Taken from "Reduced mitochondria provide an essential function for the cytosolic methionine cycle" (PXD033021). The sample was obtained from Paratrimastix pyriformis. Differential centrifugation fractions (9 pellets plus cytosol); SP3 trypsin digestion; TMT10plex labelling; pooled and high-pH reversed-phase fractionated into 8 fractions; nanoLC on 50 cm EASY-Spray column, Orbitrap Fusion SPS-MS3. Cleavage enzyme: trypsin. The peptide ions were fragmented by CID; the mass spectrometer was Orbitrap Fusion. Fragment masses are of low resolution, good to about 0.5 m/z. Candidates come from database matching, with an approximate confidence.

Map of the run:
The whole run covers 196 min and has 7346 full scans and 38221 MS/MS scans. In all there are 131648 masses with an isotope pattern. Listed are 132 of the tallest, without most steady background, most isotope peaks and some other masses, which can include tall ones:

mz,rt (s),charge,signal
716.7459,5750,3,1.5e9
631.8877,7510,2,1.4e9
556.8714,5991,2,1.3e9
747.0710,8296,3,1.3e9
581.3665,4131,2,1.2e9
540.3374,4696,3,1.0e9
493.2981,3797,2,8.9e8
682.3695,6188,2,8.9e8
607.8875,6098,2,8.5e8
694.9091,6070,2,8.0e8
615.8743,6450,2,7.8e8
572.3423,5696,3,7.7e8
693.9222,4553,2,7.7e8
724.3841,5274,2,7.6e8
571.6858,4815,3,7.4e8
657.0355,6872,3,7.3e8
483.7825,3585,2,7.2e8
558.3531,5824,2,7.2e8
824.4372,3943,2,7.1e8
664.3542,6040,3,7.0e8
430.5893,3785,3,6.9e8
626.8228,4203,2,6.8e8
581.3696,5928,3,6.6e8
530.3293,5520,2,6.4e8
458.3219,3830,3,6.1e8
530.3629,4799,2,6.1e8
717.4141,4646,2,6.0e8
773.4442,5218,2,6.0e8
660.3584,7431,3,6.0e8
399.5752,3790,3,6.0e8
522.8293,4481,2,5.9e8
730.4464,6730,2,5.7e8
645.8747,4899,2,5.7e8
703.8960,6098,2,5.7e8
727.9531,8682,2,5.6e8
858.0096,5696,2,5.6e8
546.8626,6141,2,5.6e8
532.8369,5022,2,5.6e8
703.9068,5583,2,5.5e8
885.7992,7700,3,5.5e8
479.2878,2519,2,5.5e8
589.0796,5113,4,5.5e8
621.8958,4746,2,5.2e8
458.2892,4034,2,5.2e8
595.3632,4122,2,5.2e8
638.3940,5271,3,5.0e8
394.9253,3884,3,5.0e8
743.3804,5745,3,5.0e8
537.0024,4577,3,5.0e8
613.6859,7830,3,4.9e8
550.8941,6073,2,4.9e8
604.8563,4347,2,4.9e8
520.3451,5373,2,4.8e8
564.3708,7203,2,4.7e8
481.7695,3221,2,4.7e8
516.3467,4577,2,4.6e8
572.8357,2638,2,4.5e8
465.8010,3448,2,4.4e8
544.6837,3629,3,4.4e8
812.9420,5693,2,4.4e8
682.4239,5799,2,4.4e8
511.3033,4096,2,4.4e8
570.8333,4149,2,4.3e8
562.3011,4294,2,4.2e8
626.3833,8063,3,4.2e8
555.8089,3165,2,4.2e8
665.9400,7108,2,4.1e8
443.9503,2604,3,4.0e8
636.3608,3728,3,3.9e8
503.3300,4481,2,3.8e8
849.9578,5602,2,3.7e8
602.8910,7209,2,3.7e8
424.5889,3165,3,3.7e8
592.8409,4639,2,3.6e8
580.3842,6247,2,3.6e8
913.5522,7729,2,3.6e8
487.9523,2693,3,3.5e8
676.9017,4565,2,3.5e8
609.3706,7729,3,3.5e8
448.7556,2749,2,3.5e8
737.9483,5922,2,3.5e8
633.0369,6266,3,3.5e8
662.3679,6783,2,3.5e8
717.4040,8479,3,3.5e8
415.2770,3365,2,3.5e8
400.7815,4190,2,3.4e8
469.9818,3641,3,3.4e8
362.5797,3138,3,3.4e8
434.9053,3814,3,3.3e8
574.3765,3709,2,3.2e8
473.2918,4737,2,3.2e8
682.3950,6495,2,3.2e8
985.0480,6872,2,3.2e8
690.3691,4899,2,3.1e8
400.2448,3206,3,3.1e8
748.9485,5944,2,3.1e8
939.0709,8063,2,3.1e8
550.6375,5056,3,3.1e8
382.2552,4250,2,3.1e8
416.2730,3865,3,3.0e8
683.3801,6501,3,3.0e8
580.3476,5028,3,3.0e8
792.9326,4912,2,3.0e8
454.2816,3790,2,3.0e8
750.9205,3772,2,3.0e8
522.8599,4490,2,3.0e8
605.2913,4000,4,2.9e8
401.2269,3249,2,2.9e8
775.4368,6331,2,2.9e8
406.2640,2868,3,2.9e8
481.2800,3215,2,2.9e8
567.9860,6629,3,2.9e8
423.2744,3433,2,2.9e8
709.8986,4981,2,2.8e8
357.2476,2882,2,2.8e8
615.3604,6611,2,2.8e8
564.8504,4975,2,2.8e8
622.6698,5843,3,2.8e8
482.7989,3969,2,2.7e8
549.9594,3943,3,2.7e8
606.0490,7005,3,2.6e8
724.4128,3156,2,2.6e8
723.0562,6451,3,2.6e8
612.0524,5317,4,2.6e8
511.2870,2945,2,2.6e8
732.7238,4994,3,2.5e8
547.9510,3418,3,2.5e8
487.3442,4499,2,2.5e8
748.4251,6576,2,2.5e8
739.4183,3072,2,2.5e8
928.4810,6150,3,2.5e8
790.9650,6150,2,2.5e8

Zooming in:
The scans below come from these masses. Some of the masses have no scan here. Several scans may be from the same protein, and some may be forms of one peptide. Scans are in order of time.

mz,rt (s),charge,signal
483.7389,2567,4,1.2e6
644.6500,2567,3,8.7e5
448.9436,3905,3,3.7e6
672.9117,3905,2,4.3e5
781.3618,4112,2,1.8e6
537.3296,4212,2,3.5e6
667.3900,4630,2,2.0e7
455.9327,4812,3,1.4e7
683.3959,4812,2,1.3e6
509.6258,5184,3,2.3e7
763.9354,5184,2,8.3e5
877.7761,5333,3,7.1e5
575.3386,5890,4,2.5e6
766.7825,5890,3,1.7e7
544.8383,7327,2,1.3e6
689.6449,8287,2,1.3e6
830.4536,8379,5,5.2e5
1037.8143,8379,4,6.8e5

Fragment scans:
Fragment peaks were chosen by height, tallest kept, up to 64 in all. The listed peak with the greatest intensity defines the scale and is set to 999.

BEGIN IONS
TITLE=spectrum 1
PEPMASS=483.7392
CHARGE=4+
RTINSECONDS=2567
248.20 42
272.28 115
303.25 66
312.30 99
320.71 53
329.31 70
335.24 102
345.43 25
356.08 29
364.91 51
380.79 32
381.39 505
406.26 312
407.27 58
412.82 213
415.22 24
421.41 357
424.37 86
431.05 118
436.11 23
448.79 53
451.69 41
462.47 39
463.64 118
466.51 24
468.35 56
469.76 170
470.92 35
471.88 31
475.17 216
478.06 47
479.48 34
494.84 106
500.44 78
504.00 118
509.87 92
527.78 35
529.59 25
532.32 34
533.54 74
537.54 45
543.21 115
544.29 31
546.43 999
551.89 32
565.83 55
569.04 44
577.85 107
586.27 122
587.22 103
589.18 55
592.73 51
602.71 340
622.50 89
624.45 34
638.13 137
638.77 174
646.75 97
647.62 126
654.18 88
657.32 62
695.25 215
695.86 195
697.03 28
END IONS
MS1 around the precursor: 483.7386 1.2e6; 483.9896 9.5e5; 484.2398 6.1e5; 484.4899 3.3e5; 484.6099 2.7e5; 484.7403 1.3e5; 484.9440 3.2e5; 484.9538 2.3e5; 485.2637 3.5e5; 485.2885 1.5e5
Annotated peaks: 546.43 -> b7^2, 381.39 -> b4^2, 421.41 -> y7^2, 602.71 -> b8^2, 406.26 -> y3, 638.77 -> b9^2, 586.27 -> y10^2, 272.28 -> y4^2, 543.21 -> y4, 335.24 -> y2, 509.87 -> b11^3, 657.32 -> y5, 407.27 -> y3 13C, 544.29 -> y4 13C
ID: (tmt)-RYPDNTDLANHAC(cam)R
ID confidence: high
Protein: Uncharacterized protein (PAPYR_5278, A0ABQ8UHR1)

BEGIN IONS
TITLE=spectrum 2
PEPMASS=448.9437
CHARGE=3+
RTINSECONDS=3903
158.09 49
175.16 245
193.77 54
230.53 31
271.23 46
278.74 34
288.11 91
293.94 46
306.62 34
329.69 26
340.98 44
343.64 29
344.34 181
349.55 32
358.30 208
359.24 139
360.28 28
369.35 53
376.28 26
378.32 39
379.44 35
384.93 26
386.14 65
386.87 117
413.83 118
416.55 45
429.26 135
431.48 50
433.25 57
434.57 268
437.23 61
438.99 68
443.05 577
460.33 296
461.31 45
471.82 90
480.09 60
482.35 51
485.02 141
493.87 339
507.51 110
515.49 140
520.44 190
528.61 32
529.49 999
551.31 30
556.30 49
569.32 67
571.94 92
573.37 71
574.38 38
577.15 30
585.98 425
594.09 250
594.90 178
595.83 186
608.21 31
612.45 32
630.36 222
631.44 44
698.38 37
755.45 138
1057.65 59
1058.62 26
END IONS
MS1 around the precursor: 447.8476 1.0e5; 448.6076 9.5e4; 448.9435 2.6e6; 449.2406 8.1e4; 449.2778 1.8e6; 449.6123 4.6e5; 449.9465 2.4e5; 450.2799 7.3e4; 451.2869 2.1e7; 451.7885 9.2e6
Annotated peaks: 529.49 -> b8^2, 585.98 -> b9^2, 493.87 -> b7^2, 460.33 -> y4, 175.16 -> y1, 630.36 -> y6, 358.30 -> a1 or b4^2, 520.44 -> b8-H2O^2, 485.02 -> b7-H2O^2, 755.45 -> b5-NH3, 386.87 -> b5^2, 288.11 -> y2, 573.37 -> y5, 569.32 -> b3-NH3, 386.14 -> b1, 1057.65 -> b8, 193.77 -> b1^2, 482.35 -> b2-NH3, 158.09 -> y1-NH3, 271.23 -> y2-NH3, 461.31 -> y4 13C, 631.44 -> y6 13C, 698.38 -> b4-NH3, 1058.62 -> b8 13C
ID: (tmt)-RLSEGLTAIR
ID confidence: high
Protein: Copii-coated vesicle protein (PAPYR_4655, A0ABQ8UJE8)

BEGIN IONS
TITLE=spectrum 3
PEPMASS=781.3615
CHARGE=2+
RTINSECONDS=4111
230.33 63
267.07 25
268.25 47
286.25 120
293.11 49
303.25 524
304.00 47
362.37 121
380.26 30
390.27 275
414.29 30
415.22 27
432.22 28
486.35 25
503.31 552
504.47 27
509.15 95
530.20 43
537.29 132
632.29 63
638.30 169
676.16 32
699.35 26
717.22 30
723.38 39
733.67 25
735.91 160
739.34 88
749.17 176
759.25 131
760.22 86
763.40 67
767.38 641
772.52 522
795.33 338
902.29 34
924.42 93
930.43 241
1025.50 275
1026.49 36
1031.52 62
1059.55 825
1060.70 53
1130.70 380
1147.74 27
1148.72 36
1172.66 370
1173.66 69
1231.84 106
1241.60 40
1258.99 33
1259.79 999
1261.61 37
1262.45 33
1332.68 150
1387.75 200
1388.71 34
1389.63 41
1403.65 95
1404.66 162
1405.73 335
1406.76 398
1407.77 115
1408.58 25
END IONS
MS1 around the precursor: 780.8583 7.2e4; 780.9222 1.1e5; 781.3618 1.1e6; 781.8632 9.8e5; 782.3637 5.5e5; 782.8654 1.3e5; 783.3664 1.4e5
Annotated peaks: 1259.79 -> b8, 1059.55 -> b6, 767.38 -> b4, 503.31 -> y4, 303.25 -> y2, 772.52 -> parent-H2O^2, 1130.70 -> b7, 1172.66 -> y9, 795.33 -> y6, 390.27 -> b1, 1025.50 -> y8, 930.43 -> b5, 1387.75 -> b9, 638.30 -> b3, 537.29 -> b2, 362.37 -> a1, 286.25 -> y2-NH3, 924.42 -> y7, 739.34 -> a4, 1173.66 -> y9 13C, 632.29 -> y5, 1031.52 -> a6, 1060.70 -> b6 13C, 1241.60 -> b8-H2O, 1026.49 -> y8 13C, 1388.71 -> b9 13C, 414.29 -> y3-H2O, 432.22 -> y3, 504.47 -> y4 13C, 486.35 -> y4-NH3
ID: (tmt)-C(cam)FTEYEAEQR
ID confidence: high
Protein: Uncharacterized protein (PAPYR_5278, A0ABQ8UHR1)

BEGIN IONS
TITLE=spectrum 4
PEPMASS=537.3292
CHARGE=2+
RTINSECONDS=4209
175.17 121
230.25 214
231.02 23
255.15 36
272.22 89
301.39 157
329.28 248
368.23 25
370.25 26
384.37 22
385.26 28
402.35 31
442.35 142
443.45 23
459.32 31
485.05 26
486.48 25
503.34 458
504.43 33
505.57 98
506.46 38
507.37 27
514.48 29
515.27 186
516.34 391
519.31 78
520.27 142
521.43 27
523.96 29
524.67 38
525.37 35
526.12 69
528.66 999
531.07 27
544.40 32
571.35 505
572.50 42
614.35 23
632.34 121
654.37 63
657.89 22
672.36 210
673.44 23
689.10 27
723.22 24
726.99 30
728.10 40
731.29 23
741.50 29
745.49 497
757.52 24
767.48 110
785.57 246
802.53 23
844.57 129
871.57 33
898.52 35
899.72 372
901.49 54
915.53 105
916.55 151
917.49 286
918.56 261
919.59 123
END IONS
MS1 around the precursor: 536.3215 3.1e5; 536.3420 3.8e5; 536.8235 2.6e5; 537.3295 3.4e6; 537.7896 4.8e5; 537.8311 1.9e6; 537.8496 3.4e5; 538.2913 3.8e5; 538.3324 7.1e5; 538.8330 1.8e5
Annotated peaks: 528.66 -> parent-H2O^2, 571.35 -> b3, 745.49 -> y6, 503.34 -> y4, 899.72 -> b6, 329.28 -> b1, 785.57 -> b5, 672.36 -> b4, 301.39 -> a1, 442.35 -> b2, 175.17 -> y1, 632.34 -> y5, 767.48 -> b5-H2O, 272.22 -> y2-NH3, 654.37 -> b4-H2O, 572.50 -> b3 13C, 504.43 -> y4 13C, 871.57 -> a6, 402.35 -> y3, 385.26 -> y3-NH3, 757.52 -> a5, 614.35 -> y5-H2O, 443.45 -> b2 13C, 673.44 -> b4 13C, 384.37 -> y3-H2O
ID: (tmt)-VIETLNR
ID confidence: low
Competing matches: (tmt)-VIETINR [low]
I/L variants: identical fragment masses.
Protein: Uncharacterized protein (PAPYR_5278, A0ABQ8UHR1)

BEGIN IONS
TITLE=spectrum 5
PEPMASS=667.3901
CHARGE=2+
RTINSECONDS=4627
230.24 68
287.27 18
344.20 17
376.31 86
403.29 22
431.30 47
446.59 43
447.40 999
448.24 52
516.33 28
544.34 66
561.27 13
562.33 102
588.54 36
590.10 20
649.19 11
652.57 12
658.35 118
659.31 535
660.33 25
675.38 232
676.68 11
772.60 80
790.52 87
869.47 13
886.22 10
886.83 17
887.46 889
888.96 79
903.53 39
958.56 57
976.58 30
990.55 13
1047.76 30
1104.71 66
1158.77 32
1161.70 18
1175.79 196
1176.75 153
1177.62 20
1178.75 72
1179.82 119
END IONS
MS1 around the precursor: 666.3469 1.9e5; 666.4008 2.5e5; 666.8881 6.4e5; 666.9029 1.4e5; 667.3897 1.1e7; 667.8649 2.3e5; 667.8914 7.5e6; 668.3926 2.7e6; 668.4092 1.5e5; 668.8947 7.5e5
Annotated peaks: 447.40 -> y2, 887.46 -> b7, 659.31 -> b5, 675.38 -> y4, 562.33 -> y3, 790.52 -> y5, 376.31 -> y1, 772.60 -> b6, 958.56 -> b8, 448.24 -> y2 13C, 431.30 -> b3, 903.53 -> y6, 1047.76 -> y8, 516.33 -> a4, 660.33 -> b5 13C, 403.29 -> a3, 287.27 -> b1, 344.20 -> b2, 869.47 -> b7-H2O
ID: (tmt)-GGSLDIDAK(tmt)
ID confidence: high
Protein: Copii-coated vesicle protein (PAPYR_4655, A0ABQ8UJE8)

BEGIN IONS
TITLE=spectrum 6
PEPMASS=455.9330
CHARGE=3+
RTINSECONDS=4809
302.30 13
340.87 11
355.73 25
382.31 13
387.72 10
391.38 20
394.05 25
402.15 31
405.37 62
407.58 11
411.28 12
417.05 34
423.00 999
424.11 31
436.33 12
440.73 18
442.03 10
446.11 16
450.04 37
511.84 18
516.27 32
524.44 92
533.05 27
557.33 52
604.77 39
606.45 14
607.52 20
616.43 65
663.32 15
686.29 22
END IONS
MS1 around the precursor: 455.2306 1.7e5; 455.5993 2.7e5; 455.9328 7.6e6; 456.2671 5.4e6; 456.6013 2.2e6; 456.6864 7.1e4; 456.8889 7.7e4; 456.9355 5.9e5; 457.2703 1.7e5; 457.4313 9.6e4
Annotated peaks: 405.37 -> b4^2, 557.33 -> y5, 450.04 -> parent-H2O^3, 516.27 -> b2-NH3, 686.29 -> y6
ID: (tmt)-RFFEVRPSV
ID confidence: fairly high
Protein: Copii-coated vesicle protein (PAPYR_4655, A0ABQ8UJE8)

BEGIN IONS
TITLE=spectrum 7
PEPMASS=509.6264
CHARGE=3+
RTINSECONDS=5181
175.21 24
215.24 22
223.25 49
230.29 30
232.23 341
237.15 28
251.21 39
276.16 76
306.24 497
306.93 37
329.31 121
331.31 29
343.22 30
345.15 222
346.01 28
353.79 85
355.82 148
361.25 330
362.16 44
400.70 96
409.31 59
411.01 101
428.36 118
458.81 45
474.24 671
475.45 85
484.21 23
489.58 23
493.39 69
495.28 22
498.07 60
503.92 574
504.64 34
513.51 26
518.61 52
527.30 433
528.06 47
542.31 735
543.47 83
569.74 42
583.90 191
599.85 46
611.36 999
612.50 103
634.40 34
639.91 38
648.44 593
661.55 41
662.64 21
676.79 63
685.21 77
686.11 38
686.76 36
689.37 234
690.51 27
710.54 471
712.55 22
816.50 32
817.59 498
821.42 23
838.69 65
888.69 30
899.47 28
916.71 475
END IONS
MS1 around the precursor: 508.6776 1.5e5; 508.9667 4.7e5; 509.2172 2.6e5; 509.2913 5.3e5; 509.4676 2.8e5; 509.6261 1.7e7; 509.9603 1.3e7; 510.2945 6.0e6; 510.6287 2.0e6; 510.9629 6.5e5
Annotated peaks: 611.36 -> y5, 542.31 -> b3, 474.24 -> y4, 648.44 -> b9^2, 503.92 -> parent-H2O^3, 817.59 -> b5, 306.24 -> y5^2, 916.71 -> b6, 710.54 -> y6, 527.30 -> b7^2, 232.23 -> y2, 361.25 -> y3, 689.37 -> b4, 583.90 -> b8^2, 355.82 -> y6^2, 329.31 -> b1, 428.36 -> b2, 612.50 -> y5 13C, 411.01 -> y7-H2O^2, 543.47 -> b3 13C, 493.39 -> y8^2, 409.31 -> b5^2, 599.85 -> y10^2, 362.16 -> y3 13C, 343.22 -> y3-H2O, 690.51 -> b4 13C, 175.21 -> y1
ID: (tmt)-VVNFQVHIEGR
ID confidence: high
Protein: Copii-coated vesicle protein (PAPYR_4655, A0ABQ8UJE8)

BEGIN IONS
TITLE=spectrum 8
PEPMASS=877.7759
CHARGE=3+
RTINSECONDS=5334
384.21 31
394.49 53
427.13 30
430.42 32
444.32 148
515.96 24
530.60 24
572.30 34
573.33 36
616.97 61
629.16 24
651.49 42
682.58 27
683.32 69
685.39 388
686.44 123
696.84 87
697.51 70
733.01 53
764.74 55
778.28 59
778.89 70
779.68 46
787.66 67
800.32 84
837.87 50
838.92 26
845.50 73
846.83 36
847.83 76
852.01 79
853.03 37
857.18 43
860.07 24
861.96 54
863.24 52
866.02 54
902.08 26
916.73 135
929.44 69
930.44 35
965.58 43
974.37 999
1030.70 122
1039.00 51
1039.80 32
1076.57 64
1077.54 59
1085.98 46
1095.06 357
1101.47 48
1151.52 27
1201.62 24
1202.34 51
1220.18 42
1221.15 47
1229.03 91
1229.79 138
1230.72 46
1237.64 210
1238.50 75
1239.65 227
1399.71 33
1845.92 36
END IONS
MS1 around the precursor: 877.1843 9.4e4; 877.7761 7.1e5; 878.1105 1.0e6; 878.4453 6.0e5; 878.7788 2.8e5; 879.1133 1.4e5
Annotated peaks: 974.37 -> b13^2, 685.39 -> y6, 1239.65 -> y10, 444.32 -> y4, 916.73 -> b12^2, 686.44 -> y6 13C, 1030.70 -> b14^2 or a6, 1229.03 -> b18^2, 696.84 -> b9^2, 800.32 -> y7, 852.01 -> b11^2, 929.44 -> y8, 787.66 -> b3, 1076.57 -> y9, 616.97 -> b8^2, 394.49 -> b3^2, 1220.18 -> b18-H2O^2, 930.44 -> y8 13C, 572.30 -> y5, 1399.71 -> y11, 430.42 -> b2
ID: (tmt)-TVK(tmt)PSSSSC(cam)YFEDLQPGDR
ID confidence: high
Protein: Copii-coated vesicle protein (PAPYR_4655, A0ABQ8UJE8)

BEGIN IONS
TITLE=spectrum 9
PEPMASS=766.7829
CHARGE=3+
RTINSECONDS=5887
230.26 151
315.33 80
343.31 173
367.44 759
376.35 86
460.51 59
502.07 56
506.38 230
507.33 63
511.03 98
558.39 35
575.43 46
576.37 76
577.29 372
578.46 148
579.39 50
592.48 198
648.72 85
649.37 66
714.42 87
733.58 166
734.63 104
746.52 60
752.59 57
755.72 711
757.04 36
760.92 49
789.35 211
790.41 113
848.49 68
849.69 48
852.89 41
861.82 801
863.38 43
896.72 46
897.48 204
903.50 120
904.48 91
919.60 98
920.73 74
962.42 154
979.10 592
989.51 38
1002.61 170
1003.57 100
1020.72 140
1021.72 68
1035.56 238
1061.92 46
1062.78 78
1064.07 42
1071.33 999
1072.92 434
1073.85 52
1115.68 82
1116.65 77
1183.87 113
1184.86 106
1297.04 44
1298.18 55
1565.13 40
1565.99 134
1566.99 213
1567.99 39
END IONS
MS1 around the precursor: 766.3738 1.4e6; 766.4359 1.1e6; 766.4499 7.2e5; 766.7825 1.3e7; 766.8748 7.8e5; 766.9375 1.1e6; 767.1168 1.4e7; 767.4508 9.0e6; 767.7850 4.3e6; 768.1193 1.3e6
Annotated peaks: 861.82 -> y12^2, 367.44 -> y2^2, 755.72 -> y10^2, 577.29 -> b3, 506.38 -> b2, 789.35 -> b5, 897.48 -> y13^2, 592.48 -> y6^2 or y13-H2O^3, 343.31 -> b1, 1002.61 -> b8, 733.58 -> y2, 962.42 -> b14^2, 578.46 -> b3 13C, 1020.72 -> y5, 1565.99 -> b13, 903.50 -> b7, 1183.87 -> y6, 790.41 -> b5 13C, 1184.86 -> y6 13C, 734.63 -> y2 13C, 1003.57 -> b8 13C, 919.60 -> y4, 511.03 -> y5^2, 376.35 -> y1, 648.72 -> y7^2, 1115.68 -> b9, 315.33 -> a1, 920.73 -> y4 13C, 1021.72 -> y5 13C, 848.49 -> y3, 507.33 -> b2 13C, 746.52 -> y10-H2O^2, 760.92 -> parent-H2O^3, 558.39 -> b9^2
ID: (tmt)-IYAPDGGVIYTADK(tmt)K(tmt)
ID confidence: high
Protein: Copii-coated vesicle protein (PAPYR_4655, A0ABQ8UJE8)

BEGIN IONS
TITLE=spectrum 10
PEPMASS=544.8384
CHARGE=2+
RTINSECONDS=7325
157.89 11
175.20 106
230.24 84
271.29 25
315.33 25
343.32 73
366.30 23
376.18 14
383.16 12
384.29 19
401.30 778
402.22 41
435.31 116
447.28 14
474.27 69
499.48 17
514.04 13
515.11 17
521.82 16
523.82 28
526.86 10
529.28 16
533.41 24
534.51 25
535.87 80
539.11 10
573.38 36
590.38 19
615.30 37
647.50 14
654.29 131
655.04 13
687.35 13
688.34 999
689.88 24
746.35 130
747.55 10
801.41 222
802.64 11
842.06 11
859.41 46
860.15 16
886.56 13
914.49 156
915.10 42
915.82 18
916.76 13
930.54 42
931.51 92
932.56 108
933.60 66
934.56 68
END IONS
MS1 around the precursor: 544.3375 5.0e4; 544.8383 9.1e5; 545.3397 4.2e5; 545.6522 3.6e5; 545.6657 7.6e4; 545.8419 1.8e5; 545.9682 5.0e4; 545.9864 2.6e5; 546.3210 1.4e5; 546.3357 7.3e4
Annotated peaks: 688.34 -> b4, 401.30 -> y3, 801.41 -> b5, 914.49 -> b6, 746.35 -> y6, 175.20 -> y1, 535.87 -> parent-H2O^2, 343.32 -> b1, 474.27 -> b2, 402.22 -> y3 13C, 615.30 -> y5, 573.38 -> b3, 315.33 -> a1, 271.29 -> y2-NH3, 747.55 -> y6 13C
ID: (tmt)-LMVDLLR
ID confidence: fairly high
Protein: Uncharacterized protein (PAPYR_5278, A0ABQ8UHR1)

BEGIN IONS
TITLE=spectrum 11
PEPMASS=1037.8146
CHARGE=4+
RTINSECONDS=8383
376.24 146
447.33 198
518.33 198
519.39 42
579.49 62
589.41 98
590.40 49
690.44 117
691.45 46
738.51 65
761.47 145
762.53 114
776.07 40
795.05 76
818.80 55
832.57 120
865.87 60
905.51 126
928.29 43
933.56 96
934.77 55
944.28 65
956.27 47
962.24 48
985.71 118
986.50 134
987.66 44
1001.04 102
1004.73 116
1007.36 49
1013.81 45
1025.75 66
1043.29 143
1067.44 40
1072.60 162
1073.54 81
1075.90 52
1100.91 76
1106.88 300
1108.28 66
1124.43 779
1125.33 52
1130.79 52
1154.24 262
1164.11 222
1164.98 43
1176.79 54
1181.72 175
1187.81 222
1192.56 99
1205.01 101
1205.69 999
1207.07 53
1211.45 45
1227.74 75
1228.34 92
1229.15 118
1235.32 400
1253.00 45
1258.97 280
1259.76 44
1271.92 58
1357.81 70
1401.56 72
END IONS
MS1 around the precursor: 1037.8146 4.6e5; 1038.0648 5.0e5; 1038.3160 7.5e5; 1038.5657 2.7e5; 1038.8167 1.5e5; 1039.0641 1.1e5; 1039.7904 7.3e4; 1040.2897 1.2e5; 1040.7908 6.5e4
Annotated peaks: 1205.69 -> y35^3, 1106.88 -> b18^2, 1164.11 -> b19^2, 518.33 -> y3, 447.33 -> y2, 376.24 -> y1, 761.47 -> y6, 986.50 -> y9-H2O, 832.57 -> y7, 1229.15 -> y36^3, 690.44 -> y5, 1192.56 -> b20^2, 589.41 -> y4, 933.56 -> y8, 1227.74 -> b21^2, 579.49 -> b7^2, 1176.79 -> y11, 590.40 -> y4 13C, 691.45 -> y5 13C, 519.39 -> y3 13C
ID: (tmt)-FSAPAPK(tmt)PTVDDSDIAAALGASATSTATAATAATAAAK(tmt)
ID confidence: high
Protein: Uncharacterized protein (PAPYR_5278, A0ABQ8UHR1)

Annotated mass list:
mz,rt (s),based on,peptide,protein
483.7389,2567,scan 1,(tmt)-RYPDNTDLANHAC(cam)R,Uncharacterized protein (A0ABQ8UHR1)
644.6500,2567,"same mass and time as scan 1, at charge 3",(tmt)-RYPDNTDLANHAC(cam)R,Uncharacterized protein (A0ABQ8UHR1)
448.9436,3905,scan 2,(tmt)-RLSEGLTAIR,Copii-coated vesicle protein (A0ABQ8UJE8)
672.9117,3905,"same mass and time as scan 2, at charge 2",(tmt)-RLSEGLTAIR,Copii-coated vesicle protein (A0ABQ8UJE8)
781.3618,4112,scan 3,(tmt)-C(cam)FTEYEAEQR,Uncharacterized protein (A0ABQ8UHR1)
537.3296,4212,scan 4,(tmt)-VIETLNR (I or L uncertain),Uncharacterized protein (A0ABQ8UHR1)
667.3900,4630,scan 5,(tmt)-GGSLDIDAK(tmt),Copii-coated vesicle protein (A0ABQ8UJE8)
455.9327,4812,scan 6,(tmt)-RFFEVRPSV,Copii-coated vesicle protein (A0ABQ8UJE8)
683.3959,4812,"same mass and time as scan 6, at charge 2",(tmt)-RFFEVRPSV,Copii-coated vesicle protein (A0ABQ8UJE8)
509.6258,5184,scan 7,(tmt)-VVNFQVHIEGR,Copii-coated vesicle protein (A0ABQ8UJE8)
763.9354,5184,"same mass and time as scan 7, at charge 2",(tmt)-VVNFQVHIEGR,Copii-coated vesicle protein (A0ABQ8UJE8)
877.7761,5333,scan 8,(tmt)-TVK(tmt)PSSSSC(cam)YFEDLQPGDR,Copii-coated vesicle protein (A0ABQ8UJE8)
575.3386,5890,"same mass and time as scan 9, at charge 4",(tmt)-IYAPDGGVIYTADK(tmt)K(tmt),Copii-coated vesicle protein (A0ABQ8UJE8)
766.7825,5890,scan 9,(tmt)-IYAPDGGVIYTADK(tmt)K(tmt),Copii-coated vesicle protein (A0ABQ8UJE8)
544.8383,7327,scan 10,(tmt)-LMVDLLR,Uncharacterized protein (A0ABQ8UHR1)
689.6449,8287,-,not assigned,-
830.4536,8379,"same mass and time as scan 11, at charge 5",(tmt)-FSAPAPK(tmt)PTVDDSDIAAALGASATSTATAATAATAAAK(tmt),Uncharacterized protein (A0ABQ8UHR1)
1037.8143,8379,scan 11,(tmt)-FSAPAPK(tmt)PTVDDSDIAAALGASATSTATAATAATAAAK(tmt),Uncharacterized protein (A0ABQ8UHR1)

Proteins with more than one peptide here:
- Scans 1, 3, 4, 10 and 11: 5 peptides of Uncharacterized protein (PAPYR_5278, A0ABQ8UHR1). These scans cover residues 66-72, 161-170, 207-220, 244-250 and 326-363 of its 634 residues.
- Scans 2, 5, 6, 7, 8 and 9: 6 peptides of Copii-coated vesicle protein (PAPYR_4655, A0ABQ8UJE8). These scans cover residues 22-40, 50-73, 103-113, 131-140 and 188-196 of its 196 residues.